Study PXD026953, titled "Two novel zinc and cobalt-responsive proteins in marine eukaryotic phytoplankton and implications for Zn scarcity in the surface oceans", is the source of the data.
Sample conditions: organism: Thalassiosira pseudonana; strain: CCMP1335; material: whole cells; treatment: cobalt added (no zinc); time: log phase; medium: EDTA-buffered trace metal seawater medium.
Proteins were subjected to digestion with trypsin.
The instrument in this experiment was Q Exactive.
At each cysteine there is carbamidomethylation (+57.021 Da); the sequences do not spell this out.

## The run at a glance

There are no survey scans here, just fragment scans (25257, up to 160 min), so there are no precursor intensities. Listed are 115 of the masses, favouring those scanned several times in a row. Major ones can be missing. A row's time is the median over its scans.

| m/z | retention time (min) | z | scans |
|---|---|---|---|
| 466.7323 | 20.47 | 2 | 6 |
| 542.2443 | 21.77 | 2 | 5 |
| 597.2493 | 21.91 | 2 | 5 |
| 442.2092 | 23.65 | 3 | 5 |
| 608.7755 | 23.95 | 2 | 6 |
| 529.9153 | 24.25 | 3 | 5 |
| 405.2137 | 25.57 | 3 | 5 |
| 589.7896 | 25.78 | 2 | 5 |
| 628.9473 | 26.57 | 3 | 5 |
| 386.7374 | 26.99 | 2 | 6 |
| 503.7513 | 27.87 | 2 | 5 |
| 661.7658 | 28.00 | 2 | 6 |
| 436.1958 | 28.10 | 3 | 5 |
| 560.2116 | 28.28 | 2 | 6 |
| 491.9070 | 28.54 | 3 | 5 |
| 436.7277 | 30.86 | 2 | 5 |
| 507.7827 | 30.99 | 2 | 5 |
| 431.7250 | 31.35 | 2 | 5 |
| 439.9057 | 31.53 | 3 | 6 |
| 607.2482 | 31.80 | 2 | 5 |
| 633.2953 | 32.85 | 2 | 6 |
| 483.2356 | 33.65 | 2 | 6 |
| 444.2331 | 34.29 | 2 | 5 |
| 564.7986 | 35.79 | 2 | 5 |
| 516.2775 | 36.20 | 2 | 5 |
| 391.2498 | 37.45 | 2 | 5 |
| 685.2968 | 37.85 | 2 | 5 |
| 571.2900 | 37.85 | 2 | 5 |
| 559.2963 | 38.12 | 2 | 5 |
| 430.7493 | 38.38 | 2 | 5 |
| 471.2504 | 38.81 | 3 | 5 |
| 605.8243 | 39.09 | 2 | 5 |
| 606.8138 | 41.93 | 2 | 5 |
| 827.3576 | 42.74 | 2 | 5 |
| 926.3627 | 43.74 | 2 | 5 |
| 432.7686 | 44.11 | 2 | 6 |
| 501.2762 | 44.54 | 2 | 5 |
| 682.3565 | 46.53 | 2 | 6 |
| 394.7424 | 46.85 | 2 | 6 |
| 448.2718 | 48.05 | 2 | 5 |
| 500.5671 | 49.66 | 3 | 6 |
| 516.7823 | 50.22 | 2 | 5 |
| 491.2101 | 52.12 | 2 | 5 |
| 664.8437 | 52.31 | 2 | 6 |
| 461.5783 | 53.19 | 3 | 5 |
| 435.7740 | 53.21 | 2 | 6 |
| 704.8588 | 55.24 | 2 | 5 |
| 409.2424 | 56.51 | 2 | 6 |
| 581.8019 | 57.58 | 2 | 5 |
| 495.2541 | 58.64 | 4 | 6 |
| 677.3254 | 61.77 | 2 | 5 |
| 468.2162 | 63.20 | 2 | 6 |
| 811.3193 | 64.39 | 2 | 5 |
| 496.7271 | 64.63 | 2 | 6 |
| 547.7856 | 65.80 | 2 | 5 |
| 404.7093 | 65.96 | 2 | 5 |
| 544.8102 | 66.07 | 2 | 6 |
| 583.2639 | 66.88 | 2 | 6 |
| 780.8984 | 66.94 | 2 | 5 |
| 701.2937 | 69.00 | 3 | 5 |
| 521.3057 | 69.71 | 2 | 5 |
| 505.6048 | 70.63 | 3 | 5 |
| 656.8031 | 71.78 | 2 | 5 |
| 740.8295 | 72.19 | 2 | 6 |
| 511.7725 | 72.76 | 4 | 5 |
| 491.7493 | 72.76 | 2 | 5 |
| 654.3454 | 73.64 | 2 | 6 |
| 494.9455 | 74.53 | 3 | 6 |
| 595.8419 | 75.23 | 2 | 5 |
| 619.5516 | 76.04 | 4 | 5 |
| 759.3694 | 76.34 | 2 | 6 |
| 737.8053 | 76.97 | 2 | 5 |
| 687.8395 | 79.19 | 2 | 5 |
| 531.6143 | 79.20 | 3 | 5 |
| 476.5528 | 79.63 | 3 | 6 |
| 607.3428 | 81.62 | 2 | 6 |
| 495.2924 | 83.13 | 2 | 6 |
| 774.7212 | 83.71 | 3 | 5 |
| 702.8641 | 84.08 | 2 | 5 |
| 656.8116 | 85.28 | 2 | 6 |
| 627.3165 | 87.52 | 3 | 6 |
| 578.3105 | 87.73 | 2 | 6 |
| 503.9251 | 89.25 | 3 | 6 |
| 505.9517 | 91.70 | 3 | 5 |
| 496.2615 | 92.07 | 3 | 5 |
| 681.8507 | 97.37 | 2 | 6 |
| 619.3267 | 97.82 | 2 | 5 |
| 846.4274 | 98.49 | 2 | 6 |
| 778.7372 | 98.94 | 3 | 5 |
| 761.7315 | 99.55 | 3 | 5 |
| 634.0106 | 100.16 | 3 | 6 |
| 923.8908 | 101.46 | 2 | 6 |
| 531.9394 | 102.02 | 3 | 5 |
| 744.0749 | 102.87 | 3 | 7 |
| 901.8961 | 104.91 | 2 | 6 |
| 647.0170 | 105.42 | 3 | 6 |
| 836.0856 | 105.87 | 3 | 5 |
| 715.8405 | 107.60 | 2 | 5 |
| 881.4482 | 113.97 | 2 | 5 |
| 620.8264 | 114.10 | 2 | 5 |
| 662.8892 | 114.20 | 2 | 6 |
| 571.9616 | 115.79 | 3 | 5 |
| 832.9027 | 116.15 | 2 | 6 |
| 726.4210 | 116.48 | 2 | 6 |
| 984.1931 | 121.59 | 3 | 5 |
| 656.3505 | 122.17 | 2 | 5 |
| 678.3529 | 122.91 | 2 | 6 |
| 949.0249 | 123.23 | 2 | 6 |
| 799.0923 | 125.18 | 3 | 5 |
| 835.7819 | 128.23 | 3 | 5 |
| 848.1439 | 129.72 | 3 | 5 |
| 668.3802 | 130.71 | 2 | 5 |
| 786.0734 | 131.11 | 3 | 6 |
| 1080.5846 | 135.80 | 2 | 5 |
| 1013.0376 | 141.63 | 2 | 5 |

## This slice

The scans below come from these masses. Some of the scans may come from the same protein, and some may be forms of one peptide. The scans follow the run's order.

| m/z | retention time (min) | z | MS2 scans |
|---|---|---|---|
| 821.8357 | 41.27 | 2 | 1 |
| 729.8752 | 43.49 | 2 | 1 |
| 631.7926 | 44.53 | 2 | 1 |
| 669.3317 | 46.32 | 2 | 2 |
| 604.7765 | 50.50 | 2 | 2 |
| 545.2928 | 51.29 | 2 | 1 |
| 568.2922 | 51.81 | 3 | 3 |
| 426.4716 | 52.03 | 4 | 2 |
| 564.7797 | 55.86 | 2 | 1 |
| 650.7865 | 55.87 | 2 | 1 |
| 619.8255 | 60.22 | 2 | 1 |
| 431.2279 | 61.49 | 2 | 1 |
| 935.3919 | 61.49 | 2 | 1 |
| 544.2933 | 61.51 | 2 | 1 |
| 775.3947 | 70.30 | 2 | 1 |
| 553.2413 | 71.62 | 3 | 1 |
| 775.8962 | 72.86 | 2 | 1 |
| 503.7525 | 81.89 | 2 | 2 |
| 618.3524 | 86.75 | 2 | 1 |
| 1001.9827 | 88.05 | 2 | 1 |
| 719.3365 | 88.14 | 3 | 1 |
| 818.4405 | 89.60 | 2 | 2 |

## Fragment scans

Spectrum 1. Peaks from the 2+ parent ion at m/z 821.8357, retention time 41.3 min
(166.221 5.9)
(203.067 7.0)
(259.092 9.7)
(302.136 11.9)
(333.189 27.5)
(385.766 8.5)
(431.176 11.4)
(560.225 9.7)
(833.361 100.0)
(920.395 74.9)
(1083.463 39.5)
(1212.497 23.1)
Marked peaks: 333.189 [y3 +TGR], 833.361 [y8], 920.395 [y9 +S], 1083.463 [y10 +Y], 1212.497 [y11 +E], 203.067 [b2 +SD], 302.136 [b3 +V], 431.176 [b4 +E], 560.225 [b5 +E], 259.092 [int(EE)]
Match: SDVEEYSPGACDTGR (99%)
Protein: Uncharacterized protein (THAPSDRAFT_22382, B8C006, Thalassiosira pseudonana)

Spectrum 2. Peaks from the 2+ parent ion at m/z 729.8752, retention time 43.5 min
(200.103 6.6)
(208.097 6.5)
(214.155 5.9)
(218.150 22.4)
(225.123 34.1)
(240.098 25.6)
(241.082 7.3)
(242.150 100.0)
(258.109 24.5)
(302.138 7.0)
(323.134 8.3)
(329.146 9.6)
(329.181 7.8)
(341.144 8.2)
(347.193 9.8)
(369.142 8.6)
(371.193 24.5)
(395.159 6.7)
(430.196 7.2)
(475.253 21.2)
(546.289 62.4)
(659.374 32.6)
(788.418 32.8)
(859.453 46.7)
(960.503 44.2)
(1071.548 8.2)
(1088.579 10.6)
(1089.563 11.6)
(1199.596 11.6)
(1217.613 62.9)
Marked peaks: 218.150 [y2 +AK], 347.193 [y3 +E], 475.253 [y4 +Q], 546.289 [y5 +A], 659.374 [y6 +I], 788.418 [y7 +E], 859.453 [y8 +A], 960.503 [y9 +T], 1217.613 [y11 +EQ], 242.150 [b2 +LQ], 371.193 [b3 +E], 329.181 [y3-H2O], 1199.596 [y11-H2O], 225.123 [b2-NH3], 214.155 [a2], 200.103 [int(AQ)], 240.098 [int(QE-H2O)], 258.109 [int(QE)], 302.138 [int(TAE)], 329.146 [int(AQE)], 430.196 [int(EQTA)]
Match: LQEQTAEIAQEAK (99%)
Protein: SOUL heme-binding protein (THAPSDRAFT_22096, B8C108, Thalassiosira pseudonana)

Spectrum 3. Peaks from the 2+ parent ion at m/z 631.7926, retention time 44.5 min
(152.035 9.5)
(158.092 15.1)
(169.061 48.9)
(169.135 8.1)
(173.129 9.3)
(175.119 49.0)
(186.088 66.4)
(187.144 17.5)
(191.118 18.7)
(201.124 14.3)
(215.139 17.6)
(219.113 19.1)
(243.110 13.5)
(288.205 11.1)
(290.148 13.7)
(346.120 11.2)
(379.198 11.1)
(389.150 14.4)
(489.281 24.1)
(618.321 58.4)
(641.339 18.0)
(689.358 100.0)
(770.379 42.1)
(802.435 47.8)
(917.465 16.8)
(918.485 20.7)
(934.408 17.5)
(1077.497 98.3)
Marked peaks: 175.119 [y1 +R], 288.205 [y2 +L], 489.281 [y4 +NS], 618.321 [y5 +E], 689.358 [y6 +A], 802.435 [y7 +L], 917.465 [y8 +D], 1077.497 [y9 +C], 186.088 [b2 +GQ], 346.120 [b3 +C], 169.061 [b2-NH3], 158.092 [a2], 173.129 [int(SL-CO)], 201.124 [int(SL)], 389.150 [int(CDL)]
Match: GQCDLAENSLR (99%)
Protein: Uncharacterized protein (THAPSDRAFT_268248, B8BU84, Thalassiosira pseudonana)

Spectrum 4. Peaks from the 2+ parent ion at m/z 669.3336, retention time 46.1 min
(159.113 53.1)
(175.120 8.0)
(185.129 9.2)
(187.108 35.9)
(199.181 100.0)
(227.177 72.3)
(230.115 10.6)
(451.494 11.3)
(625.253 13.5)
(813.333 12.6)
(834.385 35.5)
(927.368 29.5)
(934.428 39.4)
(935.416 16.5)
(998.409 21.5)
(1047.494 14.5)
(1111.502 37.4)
Marked peaks: 625.253 [y5], 813.333 [y7 +TS], 927.368 [y8 +N], 998.409 [y9 +A], 1111.502 [y10 +L], 227.177 [b2 +IL], 1047.494 [y10-CH4SO], 199.181 [a2], 185.129 [int(LA)]
Match: ILLANTSM[Oxidation]DTDK (90%)
Protein: CCT-beta (THAPSDRAFT_33432, B8C0D6, Thalassiosira pseudonana)

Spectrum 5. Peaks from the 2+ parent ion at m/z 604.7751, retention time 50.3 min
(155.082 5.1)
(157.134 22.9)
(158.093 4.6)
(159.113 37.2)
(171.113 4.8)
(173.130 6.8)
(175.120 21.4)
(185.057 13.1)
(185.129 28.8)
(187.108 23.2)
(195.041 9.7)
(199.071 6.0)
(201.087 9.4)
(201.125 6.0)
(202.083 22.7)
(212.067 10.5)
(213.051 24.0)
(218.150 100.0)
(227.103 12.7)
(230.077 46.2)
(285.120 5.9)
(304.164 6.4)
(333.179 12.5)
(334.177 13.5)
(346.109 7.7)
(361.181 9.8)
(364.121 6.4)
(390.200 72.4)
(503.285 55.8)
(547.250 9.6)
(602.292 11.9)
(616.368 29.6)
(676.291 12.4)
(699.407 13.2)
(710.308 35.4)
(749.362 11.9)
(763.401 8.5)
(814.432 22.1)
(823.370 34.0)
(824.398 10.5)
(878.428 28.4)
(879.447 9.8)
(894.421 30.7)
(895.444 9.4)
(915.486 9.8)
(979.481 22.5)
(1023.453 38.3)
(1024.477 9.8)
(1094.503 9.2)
Marked peaks: 218.150 [y2 +AK], 333.179 [y3 +D], 390.200 [y4 +G], 503.285 [y5 +L], 616.368 [y6 +L], 763.401 [y7 +M[Oxidation]], 878.428 [y8 +D], 979.481 [y9 +T], 230.077 [b2 +DN], 201.125 [y2-NH3], 699.407 [y7-CH4SO], 814.432 [y8-CH4SO], 915.486 [y9-CH4SO], 212.067 [b2-H2O], 213.051 [b2-NH3], 202.083 [a2], 171.113 [int(LG)], 346.109 [int(TDM[Oxidation]-H2O)], 364.121 [int(TDM[Oxidation])]
Match: DNTDM[Oxidation]LLGDAK (99%)
Protein: NAD(P) transhydrogenase, mitochondrial (THAPSDRAFT_8524, B8C9R3, Thalassiosira pseudonana)

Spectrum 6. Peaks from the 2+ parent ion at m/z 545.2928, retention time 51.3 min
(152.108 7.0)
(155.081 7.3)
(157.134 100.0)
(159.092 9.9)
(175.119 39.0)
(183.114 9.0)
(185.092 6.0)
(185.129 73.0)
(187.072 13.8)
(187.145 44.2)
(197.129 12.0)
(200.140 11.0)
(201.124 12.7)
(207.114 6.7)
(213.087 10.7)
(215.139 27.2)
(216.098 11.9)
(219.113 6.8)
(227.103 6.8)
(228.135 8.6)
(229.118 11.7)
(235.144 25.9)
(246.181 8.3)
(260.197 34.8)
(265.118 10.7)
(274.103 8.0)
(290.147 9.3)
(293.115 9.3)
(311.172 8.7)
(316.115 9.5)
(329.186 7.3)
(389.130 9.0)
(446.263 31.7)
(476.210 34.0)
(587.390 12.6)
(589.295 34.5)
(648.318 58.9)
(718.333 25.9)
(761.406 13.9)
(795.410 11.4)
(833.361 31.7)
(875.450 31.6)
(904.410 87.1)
Marked peaks: 260.197 [y2 +LK], 446.263 [y4 +AD], 648.318 [y6 +SD], 761.406 [y7 +I], 875.450 [y8 +N], 215.139 [b2 +LT], 329.186 [b3 +N], 197.129 [b2-H2O], 311.172 [b3-H2O], 187.145 [a2], 274.103 [int(SDA)], 389.130 [int(SDAD)]
Match: LTNISDADLK (99%)
Protein: SnoaL-like domain-containing protein (THAPSDRAFT_923, B8BSU3, Thalassiosira pseudonana)

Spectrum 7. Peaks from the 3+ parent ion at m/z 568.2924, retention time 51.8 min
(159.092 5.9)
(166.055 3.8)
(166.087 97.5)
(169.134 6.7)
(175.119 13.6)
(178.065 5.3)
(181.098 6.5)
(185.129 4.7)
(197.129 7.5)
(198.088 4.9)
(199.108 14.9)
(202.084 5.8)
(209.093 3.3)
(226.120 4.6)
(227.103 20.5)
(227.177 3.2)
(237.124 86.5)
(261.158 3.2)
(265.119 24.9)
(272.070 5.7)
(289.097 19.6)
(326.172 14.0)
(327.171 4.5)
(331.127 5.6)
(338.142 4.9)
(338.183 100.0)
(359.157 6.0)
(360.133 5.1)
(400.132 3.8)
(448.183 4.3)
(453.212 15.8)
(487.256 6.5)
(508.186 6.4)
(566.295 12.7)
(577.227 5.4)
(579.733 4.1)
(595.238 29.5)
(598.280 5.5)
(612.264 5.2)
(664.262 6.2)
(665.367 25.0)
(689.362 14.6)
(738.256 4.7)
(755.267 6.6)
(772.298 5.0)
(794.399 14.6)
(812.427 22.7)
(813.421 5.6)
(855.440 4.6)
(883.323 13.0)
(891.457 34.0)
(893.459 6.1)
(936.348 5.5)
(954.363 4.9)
Marked peaks: 175.119 [y1 +R], 338.183 [y2 +Y], 453.212 [y3 +D], 566.295 [y4 +I], 665.367 [y5 +V], 794.399 [y6 +E], 891.457 [y7 +P], 359.157 [b3 +KDD], 487.256 [b4 +K], 812.427 [b7 +PVE], 226.120 [b2-H2O], 227.103 [b2-NH3], 326.172 [int(PVE)]
Match: KDDKPVEPEVIDYR (99%)
Protein: NAD(P) transhydrogenase, mitochondrial (THAPSDRAFT_8524, B8C9R3, Thalassiosira pseudonana)

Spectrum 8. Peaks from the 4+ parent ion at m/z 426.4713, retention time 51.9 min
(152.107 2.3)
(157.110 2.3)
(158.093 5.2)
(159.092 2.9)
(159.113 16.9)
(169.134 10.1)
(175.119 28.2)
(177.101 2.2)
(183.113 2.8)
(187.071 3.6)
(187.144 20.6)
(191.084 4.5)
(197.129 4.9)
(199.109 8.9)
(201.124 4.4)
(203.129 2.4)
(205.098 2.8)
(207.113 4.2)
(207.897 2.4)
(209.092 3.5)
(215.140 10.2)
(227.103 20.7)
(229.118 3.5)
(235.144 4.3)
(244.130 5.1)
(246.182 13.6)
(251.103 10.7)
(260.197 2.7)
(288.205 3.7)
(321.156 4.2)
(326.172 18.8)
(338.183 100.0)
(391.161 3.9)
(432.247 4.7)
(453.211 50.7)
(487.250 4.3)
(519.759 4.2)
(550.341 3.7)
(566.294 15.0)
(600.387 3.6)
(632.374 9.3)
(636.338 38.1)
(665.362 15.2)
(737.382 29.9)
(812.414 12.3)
The same neutral mass as scan 7, at another charge and at about the same time. Recurring here: scan 7's b4, b7, y1, y2, y3, y4 and y5.
Marked peaks: 175.119 [y1 +R], 338.183 [y2 +Y], 453.211 [y3 +D], 566.294 [y4 +I], 665.362 [y5 +V], 244.130 [b2 +KD], 487.250 [b4 +DK], 812.414 [b7 +PVE], 519.759 [b9++ +PE], 157.110 [y1-H2O], 158.093 [y1-NH3], 321.156 [y2-NH3], 227.103 [b2-NH3], 169.134 [int(PV-CO)], 197.129 [int(PV)], 201.124 [int(VE-CO)], 229.118 [int(VE)], 326.172 [int(PVE)]
Match: KDDKPVEPEVIDYR (99%)
Protein: NAD(P) transhydrogenase, mitochondrial (THAPSDRAFT_8524, B8C9R3, Thalassiosira pseudonana)

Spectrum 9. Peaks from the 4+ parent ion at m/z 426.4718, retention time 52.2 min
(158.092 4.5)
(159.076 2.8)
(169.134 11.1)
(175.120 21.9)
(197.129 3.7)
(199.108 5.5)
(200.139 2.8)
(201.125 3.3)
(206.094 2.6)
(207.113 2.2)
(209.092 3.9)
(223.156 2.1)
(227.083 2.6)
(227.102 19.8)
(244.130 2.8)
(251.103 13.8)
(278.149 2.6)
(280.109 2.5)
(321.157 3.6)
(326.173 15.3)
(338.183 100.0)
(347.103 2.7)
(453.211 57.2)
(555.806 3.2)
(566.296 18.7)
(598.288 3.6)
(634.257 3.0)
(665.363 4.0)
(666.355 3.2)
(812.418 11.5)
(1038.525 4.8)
Same precursor as scan 8 and at about the same time. Shared peaks include scan 8's b2, b7, y1, y2, y3, y4 and y5.
Marked peaks: 175.120 [y1 +R], 338.183 [y2 +Y], 453.211 [y3 +D], 566.296 [y4 +I], 665.363 [y5 +V], 244.130 [b2 +KD], 812.418 [b7], 158.092 [y1-NH3], 321.157 [y2-NH3], 227.102 [b2-NH3], 666.355 [b6-NH3], 169.134 [int(PV-CO)], 197.129 [int(PV)], 326.173 [int(PVE)]
Match: KDDKPVEPEVIDYR (99%)
Protein: NAD(P) transhydrogenase, mitochondrial (THAPSDRAFT_8524, B8C9R3, Thalassiosira pseudonana)

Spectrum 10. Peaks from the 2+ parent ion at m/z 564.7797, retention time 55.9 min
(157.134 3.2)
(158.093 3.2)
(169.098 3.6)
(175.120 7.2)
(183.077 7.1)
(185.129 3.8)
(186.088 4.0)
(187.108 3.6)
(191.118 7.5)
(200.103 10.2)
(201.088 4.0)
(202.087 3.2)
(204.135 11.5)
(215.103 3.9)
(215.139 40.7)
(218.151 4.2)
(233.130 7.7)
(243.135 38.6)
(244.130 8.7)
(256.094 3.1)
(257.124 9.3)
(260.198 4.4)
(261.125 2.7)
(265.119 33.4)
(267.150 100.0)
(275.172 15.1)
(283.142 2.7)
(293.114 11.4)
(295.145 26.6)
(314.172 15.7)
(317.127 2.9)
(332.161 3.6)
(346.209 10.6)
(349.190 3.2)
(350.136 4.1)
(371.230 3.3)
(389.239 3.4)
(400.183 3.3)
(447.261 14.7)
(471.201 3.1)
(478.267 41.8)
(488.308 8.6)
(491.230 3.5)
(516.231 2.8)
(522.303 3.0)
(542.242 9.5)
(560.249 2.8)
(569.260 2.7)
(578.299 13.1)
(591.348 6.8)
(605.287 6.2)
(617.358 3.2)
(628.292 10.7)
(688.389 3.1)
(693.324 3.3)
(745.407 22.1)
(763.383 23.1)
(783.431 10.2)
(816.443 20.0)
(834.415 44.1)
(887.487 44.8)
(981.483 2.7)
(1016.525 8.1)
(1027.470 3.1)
Marked peaks: 204.135 [y2 +GK], 275.172 [y3 +A], 346.209 [y4 +A], 447.261 [y5 +T], 578.299 [y6 +M], 763.383 [y8 +GQ], 834.415 [y9 +A], 981.483 [y10 +F], 295.145 [b2 +FF], 187.108 [y2-NH3], 267.150 [a2], 200.103 [int(AAG)], 244.130 [int(TAA)], 257.124 [int(AGQ)], 317.127 [int(GQM)]
Match: FFAGQMTAAGK (99%)
Protein: NAD(P) transhydrogenase, mitochondrial (THAPSDRAFT_8524, B8C9R3, Thalassiosira pseudonana)

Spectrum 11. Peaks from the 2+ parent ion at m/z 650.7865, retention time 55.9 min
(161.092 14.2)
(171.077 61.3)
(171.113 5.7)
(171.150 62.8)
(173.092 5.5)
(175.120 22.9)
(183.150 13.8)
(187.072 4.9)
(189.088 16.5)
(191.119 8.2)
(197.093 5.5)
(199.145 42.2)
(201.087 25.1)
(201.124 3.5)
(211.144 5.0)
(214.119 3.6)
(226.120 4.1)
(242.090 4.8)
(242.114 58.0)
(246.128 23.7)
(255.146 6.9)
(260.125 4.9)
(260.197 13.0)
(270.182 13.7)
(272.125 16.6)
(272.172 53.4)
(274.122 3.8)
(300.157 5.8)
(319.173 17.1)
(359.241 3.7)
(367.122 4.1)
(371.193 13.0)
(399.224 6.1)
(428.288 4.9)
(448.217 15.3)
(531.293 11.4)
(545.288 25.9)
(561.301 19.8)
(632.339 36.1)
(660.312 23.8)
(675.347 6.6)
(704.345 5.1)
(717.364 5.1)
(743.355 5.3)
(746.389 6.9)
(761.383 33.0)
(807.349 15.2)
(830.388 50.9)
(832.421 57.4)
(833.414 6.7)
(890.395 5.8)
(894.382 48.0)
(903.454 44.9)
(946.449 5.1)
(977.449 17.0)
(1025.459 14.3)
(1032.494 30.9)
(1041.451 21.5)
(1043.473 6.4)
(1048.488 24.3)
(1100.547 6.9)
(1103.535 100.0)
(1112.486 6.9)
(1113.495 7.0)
Marked peaks: 175.120 [y1 +R], 272.172 [y2 +P], 545.288 [y4 +CI], 660.312 [y5 +D], 807.349 [y6 +M[Oxidation]], 894.382 [y7 +S], 1041.451 [y8 +F], 1112.486 [y9 +A], 189.088 [b2 +ST], 260.125 [b3 +A], 255.146 [y2-NH3], 743.355 [y6-CH4SO], 830.388 [y7-CH4SO], 977.449 [y8-CH4SO], 1048.488 [y9-CH4SO], 171.077 [b2-H2O], 242.114 [b3-H2O], 161.092 [a2], 1113.495 [y9 isotope]
Match: STAFSM[Oxidation]DCIPR (99%)
Protein: NAD(P) transhydrogenase, mitochondrial (THAPSDRAFT_8524, B8C9R3, Thalassiosira pseudonana)

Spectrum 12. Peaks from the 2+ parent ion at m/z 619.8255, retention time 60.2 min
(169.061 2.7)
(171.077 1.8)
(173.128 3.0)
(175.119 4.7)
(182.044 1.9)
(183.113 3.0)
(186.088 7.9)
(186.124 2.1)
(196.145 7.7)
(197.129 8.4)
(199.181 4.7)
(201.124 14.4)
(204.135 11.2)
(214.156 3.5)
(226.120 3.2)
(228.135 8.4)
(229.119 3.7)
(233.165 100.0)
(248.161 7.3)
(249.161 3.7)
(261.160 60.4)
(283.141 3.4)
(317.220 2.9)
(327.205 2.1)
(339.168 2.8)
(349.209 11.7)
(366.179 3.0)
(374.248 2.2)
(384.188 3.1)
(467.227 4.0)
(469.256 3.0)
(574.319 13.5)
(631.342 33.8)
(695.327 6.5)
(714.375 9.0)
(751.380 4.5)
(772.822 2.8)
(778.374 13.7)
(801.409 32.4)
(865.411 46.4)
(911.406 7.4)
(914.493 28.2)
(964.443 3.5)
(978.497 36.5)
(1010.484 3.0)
Marked peaks: 248.161 [y2 +TK], 349.209 [y3 +T], 574.319 [y5 +PQ], 631.342 [y6 +G], 778.374 [y7 +M[Oxidation]], 865.411 [y8 +S], 978.497 [y9 +L], 261.160 [b2 +FL], 374.248 [b3 +L], 714.375 [y7-CH4SO], 801.409 [y8-CH4SO], 914.493 [y9-CH4SO], 233.165 [a2], 173.128 [int(LS-CO)], 183.113 [int(LS-H2O)], 201.124 [int(LS)], 226.120 [int(PQ)], 283.141 [int(GPQ)], 384.188 [int(GPQT)]
Match: FLLSM[Oxidation]GPQTTK (99%)
Protein: NAD(P) transhydrogenase, mitochondrial (THAPSDRAFT_8524, B8C9R3, Thalassiosira pseudonana)

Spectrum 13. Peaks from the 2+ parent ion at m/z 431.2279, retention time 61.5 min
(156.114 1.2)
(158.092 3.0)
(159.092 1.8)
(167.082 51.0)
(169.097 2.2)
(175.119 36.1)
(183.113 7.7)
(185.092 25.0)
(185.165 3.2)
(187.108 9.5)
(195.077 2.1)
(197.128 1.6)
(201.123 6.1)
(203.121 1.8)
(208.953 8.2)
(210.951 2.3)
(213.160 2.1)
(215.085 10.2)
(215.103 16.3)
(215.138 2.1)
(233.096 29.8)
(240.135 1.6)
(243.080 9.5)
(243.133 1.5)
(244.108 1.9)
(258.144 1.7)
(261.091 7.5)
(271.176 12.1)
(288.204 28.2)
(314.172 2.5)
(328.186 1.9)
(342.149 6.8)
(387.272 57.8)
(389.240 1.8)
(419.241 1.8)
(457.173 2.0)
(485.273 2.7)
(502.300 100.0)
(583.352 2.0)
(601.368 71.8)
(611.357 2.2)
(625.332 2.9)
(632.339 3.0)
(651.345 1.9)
Marked peaks: 175.119 [y1 +R], 288.204 [y2 +L], 387.272 [y3 +V], 502.300 [y4 +D], 601.368 [y5 +V], 261.091 [b2 +EM], 158.092 [y1-NH3], 271.176 [y2-NH3], 485.273 [y4-NH3], 583.352 [y5-H2O], 243.080 [b2-H2O], 342.149 [b3-H2O], 457.173 [b4-H2O], 233.096 [a2], 185.165 [int(VL-CO)], 187.108 [int(VD-CO)], 213.160 [int(VL)], 215.103 [int(VD)], 314.172 [int(VDV)], 328.186 [int(DVL)]
Match: EMVDVLR (99%)
Protein: NAD(P) transhydrogenase, mitochondrial (THAPSDRAFT_8524, B8C9R3, Thalassiosira pseudonana)

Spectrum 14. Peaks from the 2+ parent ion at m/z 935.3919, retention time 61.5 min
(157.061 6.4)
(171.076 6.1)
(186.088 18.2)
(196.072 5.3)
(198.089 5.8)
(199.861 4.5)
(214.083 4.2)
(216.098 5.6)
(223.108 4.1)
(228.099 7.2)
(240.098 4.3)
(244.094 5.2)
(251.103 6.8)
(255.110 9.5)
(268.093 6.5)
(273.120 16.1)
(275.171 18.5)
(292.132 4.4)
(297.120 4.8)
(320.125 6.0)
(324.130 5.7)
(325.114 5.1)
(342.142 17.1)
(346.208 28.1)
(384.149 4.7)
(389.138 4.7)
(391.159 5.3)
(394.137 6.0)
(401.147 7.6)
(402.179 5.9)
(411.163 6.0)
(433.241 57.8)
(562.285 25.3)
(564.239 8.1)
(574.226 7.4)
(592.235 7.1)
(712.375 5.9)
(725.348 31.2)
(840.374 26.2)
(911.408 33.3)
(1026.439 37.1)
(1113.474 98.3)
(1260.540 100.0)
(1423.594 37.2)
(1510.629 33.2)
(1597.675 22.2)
Marked peaks: 275.171 [y3 +GAK], 346.208 [y4 +A], 433.241 [y5 +S], 562.285 [y6 +E], 725.348 [y7 +Y], 840.374 [y8 +D], 911.408 [y9 +A], 1026.439 [y10 +D], 1113.474 [y11 +S], 1260.540 [y12 +F], 1423.594 [y13 +Y], 1510.629 [y14 +S], 1597.675 [y15 +S], 186.088 [b3 +GAG], 273.120 [b4 +S], 255.110 [b4-H2O], 342.142 [b5-H2O], 592.235 [b7-H2O], 198.089 [int(AGS-H2O)], 216.098 [int(AGS)], 223.108 [int(SY-CO)], 251.103 [int(SY)]
Match: GAGSSSYFSDADYESAGAK (99%)
Protein: NAD(P) transhydrogenase, mitochondrial (THAPSDRAFT_8524, B8C9R3, Thalassiosira pseudonana)

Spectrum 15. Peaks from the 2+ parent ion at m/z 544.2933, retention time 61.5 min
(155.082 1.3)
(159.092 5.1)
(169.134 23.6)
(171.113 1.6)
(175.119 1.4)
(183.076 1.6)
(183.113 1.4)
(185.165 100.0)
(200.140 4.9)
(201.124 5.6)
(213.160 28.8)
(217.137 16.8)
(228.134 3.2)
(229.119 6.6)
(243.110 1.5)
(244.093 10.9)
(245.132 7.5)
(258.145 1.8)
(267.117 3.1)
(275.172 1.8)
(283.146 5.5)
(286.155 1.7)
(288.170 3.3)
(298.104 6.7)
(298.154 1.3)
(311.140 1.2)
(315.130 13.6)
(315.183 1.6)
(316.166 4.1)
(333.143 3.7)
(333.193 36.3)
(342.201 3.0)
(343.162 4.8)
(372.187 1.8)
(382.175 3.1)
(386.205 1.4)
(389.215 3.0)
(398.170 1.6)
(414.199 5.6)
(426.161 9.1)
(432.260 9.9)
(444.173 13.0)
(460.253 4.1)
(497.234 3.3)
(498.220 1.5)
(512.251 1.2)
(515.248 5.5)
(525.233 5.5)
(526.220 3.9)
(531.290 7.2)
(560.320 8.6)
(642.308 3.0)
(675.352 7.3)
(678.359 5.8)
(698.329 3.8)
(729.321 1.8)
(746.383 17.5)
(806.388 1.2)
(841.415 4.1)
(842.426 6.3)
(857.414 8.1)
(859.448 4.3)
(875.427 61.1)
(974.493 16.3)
Marked peaks: 333.193 [y2 +WK], 432.260 [y3 +V], 560.320 [y4 +Q], 675.352 [y5 +D], 746.383 [y6 +A], 875.427 [y7 +E], 974.493 [y8 +V], 213.160 [b2 +IV], 342.201 [b3 +E], 315.183 [y2-H2O], 316.166 [y2-NH3], 857.414 [y7-H2O], 185.165 [a2], 200.140 [int(QV-CO)], 201.124 [int(VE-CO)], 228.134 [int(QV)], 229.119 [int(VE)], 244.093 [int(DQ)], 286.155 [int(VW)], 315.130 [int(ADQ)], 343.162 [int(DQV)], 414.199 [int(ADQV)], 444.173 [int(EADQ)], 159.092 [Imm-W]
Match: IVEADQVWK (99%)
Protein: NAD(P) transhydrogenase, mitochondrial (THAPSDRAFT_8524, B8C9R3, Thalassiosira pseudonana)

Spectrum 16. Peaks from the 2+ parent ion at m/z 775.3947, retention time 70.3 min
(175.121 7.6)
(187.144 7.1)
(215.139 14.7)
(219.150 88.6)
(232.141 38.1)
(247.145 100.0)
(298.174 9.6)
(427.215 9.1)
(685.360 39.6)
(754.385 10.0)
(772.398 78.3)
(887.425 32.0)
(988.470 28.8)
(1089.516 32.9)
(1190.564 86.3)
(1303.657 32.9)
Marked peaks: 175.121 [y1 +R], 232.141 [y2 +G], 685.360 [y6], 772.398 [y7 +S], 887.425 [y8 +D], 988.470 [y9 +T], 1089.516 [y10 +T], 1190.564 [y11 +T], 1303.657 [y12 +I], 247.145 [b2 +FV], 754.385 [y7-H2O], 219.150 [a2], 187.144 [int(IT-CO)], 215.139 [int(IT)]
Match: FVITTTDSPQLDGR (99%)
Protein: Peptidyl-prolyl cis-trans isomerase (THAPSDRAFT_34742, B8C671, Thalassiosira pseudonana)

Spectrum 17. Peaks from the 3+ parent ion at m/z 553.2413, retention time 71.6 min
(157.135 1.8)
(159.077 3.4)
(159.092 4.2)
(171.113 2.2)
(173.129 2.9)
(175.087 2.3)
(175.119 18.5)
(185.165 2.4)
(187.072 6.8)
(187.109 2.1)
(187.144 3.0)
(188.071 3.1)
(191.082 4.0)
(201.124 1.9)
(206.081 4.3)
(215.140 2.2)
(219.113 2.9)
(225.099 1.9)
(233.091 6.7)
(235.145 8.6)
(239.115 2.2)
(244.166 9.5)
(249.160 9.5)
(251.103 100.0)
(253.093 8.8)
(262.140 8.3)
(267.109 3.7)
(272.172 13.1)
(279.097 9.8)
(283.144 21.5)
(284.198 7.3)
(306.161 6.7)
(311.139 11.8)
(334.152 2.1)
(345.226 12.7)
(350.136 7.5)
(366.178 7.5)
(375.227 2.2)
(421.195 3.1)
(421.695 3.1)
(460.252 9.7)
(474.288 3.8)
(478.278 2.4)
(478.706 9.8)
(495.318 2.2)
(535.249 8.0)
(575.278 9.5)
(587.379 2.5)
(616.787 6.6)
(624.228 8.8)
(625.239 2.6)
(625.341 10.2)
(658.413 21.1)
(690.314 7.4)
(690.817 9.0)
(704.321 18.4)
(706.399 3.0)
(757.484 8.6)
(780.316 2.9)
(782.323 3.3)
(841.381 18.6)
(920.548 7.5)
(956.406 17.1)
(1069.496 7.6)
Marked peaks: 175.119 [y1 +R], 345.226 [y3 +AV], 460.252 [y4 +D], 575.278 [y5 +D], 704.321 [y6 +E], 841.381 [y7 +H], 421.195 [y7++], 956.406 [y8 +D], 478.706 [y8++], 1069.496 [y9 +I], 535.249 [y9++], 616.787 [y10++ +Y], 690.314 [y11++ +F], 279.097 [b2 +DY], 251.103 [a2], 159.077 [int(DA-CO)], 171.113 [int(AV)], 187.072 [int(DA)], 225.099 [int(DH-CO)], 239.115 [int(HE-CO)], 253.093 [int(DH)], 267.109 [int(HE)], 283.144 [int(YF-CO)], 311.139 [int(YF)], 366.178 [int(IDH)], 421.695 [y7++ isotope], 690.817 [y11++ isotope]
Match: DYFYIDHEDDAVR (99%)
Protein: NAD(P) transhydrogenase, mitochondrial (THAPSDRAFT_8524, B8C9R3, Thalassiosira pseudonana)

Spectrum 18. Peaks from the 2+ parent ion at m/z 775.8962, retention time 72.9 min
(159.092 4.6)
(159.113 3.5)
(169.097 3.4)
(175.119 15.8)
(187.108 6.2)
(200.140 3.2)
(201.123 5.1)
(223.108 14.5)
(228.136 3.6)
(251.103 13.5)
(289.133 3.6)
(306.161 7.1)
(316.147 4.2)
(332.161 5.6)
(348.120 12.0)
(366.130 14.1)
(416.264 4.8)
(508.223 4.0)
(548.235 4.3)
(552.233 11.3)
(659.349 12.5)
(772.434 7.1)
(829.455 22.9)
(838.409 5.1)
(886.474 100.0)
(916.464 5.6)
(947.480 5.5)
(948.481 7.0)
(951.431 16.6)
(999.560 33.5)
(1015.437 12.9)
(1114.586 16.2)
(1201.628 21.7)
Marked peaks: 175.119 [y1 +R], 416.264 [y3 +QI], 659.349 [y5 +NE], 772.434 [y6 +L], 829.455 [y7 +G], 886.474 [y8 +G], 999.560 [y9 +I], 1114.586 [y10 +D], 1201.628 [y11 +S], 187.108 [b2 +VS], 552.233 [b5 +YSD], 169.097 [b2-H2O], 332.161 [b3-H2O], 159.113 [a2], 200.140 [int(LN-CO)], 223.108 [int(SY-CO)], 228.136 [int(LN)], 251.103 [int(SY)], 348.120 [int(YSD-H2O)], 366.130 [int(YSD)]
Match: VSYSDIGGLNEQIR (99%)
Protein: 26S proteasome ATPase regulatory subunit (RPT4, B8C9V9, Thalassiosira pseudonana)

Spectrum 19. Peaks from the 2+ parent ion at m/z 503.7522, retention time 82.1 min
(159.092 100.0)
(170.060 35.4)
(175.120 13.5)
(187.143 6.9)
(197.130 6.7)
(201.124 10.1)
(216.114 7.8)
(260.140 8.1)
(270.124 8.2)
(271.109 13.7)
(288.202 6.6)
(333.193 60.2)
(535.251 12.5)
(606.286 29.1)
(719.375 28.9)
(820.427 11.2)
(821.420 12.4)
Marked peaks: 333.193 [y2 +WK], 535.251 [y4 +SD], 606.286 [y5 +A], 719.375 [y6 +I], 820.427 [y7 +T], 270.124 [b2-H2O], 260.140 [a2], 159.092 [Imm-W]
Match: WTIASDWK (99%)
Protein: Calreticulin-like protein (THAPSDRAFT_34810, B8C4G1, Thalassiosira pseudonana)

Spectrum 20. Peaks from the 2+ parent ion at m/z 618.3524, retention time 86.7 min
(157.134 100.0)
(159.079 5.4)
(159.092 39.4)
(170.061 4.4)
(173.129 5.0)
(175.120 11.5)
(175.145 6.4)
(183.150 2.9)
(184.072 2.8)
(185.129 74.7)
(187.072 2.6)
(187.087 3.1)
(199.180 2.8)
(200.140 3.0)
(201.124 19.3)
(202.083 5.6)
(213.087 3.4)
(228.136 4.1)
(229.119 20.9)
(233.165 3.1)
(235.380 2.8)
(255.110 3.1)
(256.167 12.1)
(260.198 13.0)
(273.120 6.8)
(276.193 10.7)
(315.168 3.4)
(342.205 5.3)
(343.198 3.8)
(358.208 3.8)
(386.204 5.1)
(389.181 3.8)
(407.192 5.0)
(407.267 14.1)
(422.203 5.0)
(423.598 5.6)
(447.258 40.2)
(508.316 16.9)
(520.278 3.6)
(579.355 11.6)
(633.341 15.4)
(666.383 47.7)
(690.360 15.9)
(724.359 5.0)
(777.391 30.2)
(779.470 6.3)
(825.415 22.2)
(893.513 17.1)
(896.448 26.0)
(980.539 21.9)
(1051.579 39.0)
Marked peaks: 260.198 [y2 +LK], 407.267 [y3 +F], 508.316 [y4 +T], 579.355 [y5 +A], 666.383 [y6 +S], 779.470 [y7 +I], 893.513 [y8 +N], 447.258 [y8++], 980.539 [y9 +S], 1051.579 [y10 +A], 185.129 [b2 +AL], 256.167 [b3 +A], 343.198 [b4 +S], 157.134 [a2], 159.079 [int(AS)], 173.129 [int(IS-CO)], 184.072 [int(SN-H2O)], 200.140 [int(NI-CO)], 201.124 [int(IS)], 202.083 [int(SN)], 228.136 [int(NI)], 255.110 [int(ASN-H2O)], 273.120 [int(ASN)], 315.168 [int(SNI)], 386.204 [int(LASN)], 407.192 [int(SATF)]
Match: ALASNISATFLK (99%)
Protein: 26S proteasome ATPase regulatory subunit (RPT4, B8C9V9, Thalassiosira pseudonana)

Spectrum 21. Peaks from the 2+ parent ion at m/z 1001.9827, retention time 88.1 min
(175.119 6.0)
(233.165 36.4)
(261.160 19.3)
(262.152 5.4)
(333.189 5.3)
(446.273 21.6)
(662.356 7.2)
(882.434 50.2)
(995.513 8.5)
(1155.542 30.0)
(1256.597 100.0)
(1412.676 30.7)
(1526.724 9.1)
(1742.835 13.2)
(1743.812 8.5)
Marked peaks: 175.119 [y1 +R], 262.152 [y2 +S], 333.189 [y3 +A], 446.273 [y4 +L], 662.356 [y6 +TD], 882.434 [y8 +GY], 995.513 [y9 +L], 1155.542 [y10 +C], 1256.597 [y11 +T], 1412.676 [y13 +GV], 1526.724 [y14 +N], 1742.835 [y16 +TD], 261.160 [b2 +FI], 233.165 [a2]
Match: FITDNGVTCLGYTDLASR (99%)
Protein: NAD(P) transhydrogenase, mitochondrial (THAPSDRAFT_8524, B8C9R3, Thalassiosira pseudonana)

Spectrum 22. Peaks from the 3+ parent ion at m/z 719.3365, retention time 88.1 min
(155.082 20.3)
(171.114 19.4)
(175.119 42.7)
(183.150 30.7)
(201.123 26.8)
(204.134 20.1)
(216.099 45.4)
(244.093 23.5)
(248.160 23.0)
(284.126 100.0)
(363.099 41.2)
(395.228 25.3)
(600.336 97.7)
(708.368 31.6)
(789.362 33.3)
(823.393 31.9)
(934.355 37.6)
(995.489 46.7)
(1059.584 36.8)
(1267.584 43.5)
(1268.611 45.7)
Marked peaks: 248.160 [y2 +TK], 395.228 [y3 +F], 708.368 [y6 +QNA], 823.393 [y7 +D], 216.099 [b2 +SQ], 934.355 [b8], 363.099 [int(CSD)]
Match: SQQDICSDLLATDQNAFTK with an M+1 precursor (90%)
Protein: Uncharacterized protein (THAPSDRAFT_22382, B8C006, Thalassiosira pseudonana)

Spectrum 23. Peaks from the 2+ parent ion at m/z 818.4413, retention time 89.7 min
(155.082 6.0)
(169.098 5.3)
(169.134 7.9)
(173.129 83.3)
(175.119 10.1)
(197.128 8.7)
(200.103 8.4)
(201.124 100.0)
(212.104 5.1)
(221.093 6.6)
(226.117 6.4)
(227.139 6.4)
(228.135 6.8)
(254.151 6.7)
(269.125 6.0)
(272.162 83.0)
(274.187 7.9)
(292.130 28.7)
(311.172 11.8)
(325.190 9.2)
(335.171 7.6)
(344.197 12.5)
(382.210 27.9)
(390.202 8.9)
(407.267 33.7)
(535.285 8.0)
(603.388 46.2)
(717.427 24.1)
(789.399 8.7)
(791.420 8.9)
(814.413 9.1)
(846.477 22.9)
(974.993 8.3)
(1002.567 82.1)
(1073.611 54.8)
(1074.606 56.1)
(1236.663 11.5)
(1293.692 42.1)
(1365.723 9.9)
Marked peaks: 407.267 [y3 +FLK], 603.388 [y5 +PV], 717.427 [y6 +N], 846.477 [y7 +E], 1002.567 [y9 +GV], 1073.611 [y10 +A], 1236.663 [y11 +Y], 1293.692 [y12 +G], 201.124 [b2 +SL], 272.162 [b3 +A], 254.151 [b3-H2O], 325.190 [b4-H2O], 382.210 [b5-H2O], 173.129 [a2], 169.134 [int(PV-CO)], 197.128 [int(PV)], 200.103 [int(AAG)], 212.104 [int(NP)], 221.093 [int(GY)], 228.135 [int(AGV)], 292.130 [int(AGY)], 311.172 [int(NPV)], 344.197 [int(PVF)], 1074.606 [y10 isotope]
Match: SLAAGYAGVENPVFLK (99%)
Protein: NAD(P) transhydrogenase, mitochondrial (THAPSDRAFT_8524, B8C9R3, Thalassiosira pseudonana)

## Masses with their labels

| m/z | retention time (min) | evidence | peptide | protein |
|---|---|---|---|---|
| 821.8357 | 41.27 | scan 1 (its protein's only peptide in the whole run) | SDVEEYSPGACDTGR | Uncharacterized protein (B8C006) (rests on one peptide) |
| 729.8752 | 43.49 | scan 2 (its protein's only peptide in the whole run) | LQEQTAEIAQEAK | SOUL heme-binding protein (B8C108) (rests on one peptide) |
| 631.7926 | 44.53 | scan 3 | GQCDLAENSLR | Uncharacterized protein (B8BU84) |
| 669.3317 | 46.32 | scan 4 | ILLANTSM[Oxidation]DTDK | CCT-beta (B8C0D6) |
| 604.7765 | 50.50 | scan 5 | DNTDM[Oxidation]LLGDAK | NAD(P) transhydrogenase, mitochondrial (B8C9R3) |
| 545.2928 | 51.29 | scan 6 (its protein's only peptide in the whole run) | LTNISDADLK | SnoaL-like domain-containing protein (B8BSU3) (rests on one peptide) |
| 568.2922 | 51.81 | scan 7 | KDDKPVEPEVIDYR | NAD(P) transhydrogenase, mitochondrial (B8C9R3) |
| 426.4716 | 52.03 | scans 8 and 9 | KDDKPVEPEVIDYR | NAD(P) transhydrogenase, mitochondrial (B8C9R3) |
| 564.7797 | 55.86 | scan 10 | FFAGQMTAAGK | NAD(P) transhydrogenase, mitochondrial (B8C9R3) |
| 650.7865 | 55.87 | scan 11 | STAFSM[Oxidation]DCIPR | NAD(P) transhydrogenase, mitochondrial (B8C9R3) |
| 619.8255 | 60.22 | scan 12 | FLLSM[Oxidation]GPQTTK | NAD(P) transhydrogenase, mitochondrial (B8C9R3) |
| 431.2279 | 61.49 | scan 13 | EMVDVLR | NAD(P) transhydrogenase, mitochondrial (B8C9R3) |
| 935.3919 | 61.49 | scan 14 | GAGSSSYFSDADYESAGAK | NAD(P) transhydrogenase, mitochondrial (B8C9R3) |
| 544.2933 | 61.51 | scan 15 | IVEADQVWK | NAD(P) transhydrogenase, mitochondrial (B8C9R3) |
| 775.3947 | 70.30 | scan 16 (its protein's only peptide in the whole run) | FVITTTDSPQLDGR | Peptidyl-prolyl cis-trans isomerase (B8C671) (rests on one peptide) |
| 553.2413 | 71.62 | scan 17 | DYFYIDHEDDAVR | NAD(P) transhydrogenase, mitochondrial (B8C9R3) |
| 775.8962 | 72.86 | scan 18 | VSYSDIGGLNEQIR | RPT4 |
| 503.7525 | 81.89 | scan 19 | WTIASDWK | Calreticulin-like protein (B8C4G1) |
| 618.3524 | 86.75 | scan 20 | ALASNISATFLK | RPT4 |
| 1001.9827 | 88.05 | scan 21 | FITDNGVTCLGYTDLASR | NAD(P) transhydrogenase, mitochondrial (B8C9R3) |
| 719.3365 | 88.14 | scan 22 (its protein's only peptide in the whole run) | SQQDICSDLLATDQNAFTK with an M+1 precursor | Uncharacterized protein (B8C006) (rests on one peptide) |
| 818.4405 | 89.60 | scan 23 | SLAAGYAGVENPVFLK | NAD(P) transhydrogenase, mitochondrial (B8C9R3) |

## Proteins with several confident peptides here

- Scans 1 and 22: 2 peptides of Uncharacterized protein (THAPSDRAFT_22382, B8C006, Thalassiosira pseudonana). These scans cover residues 633-651 and 669-683 of its 1094 residues.
- Scans 5, 7, 8, 9, 10, 11, 12, 13, 14, 15, 17, 21 and 23: 11 peptides of NAD(P) transhydrogenase, mitochondrial (THAPSDRAFT_8524, B8C9R3, Thalassiosira pseudonana). These scans cover residues 97-124, 169-179, 212-222, 361-378, 394-404, 407-419, 444-457, 931-937 and 1029-1055 of its 1071 residues.
- Scans 18 and 20: 2 peptides of 26S proteasome ATPase regulatory subunit (RPT4, B8C9V9, Thalassiosira pseudonana). These scans cover residues 154-167 and 210-221 of its 413 residues.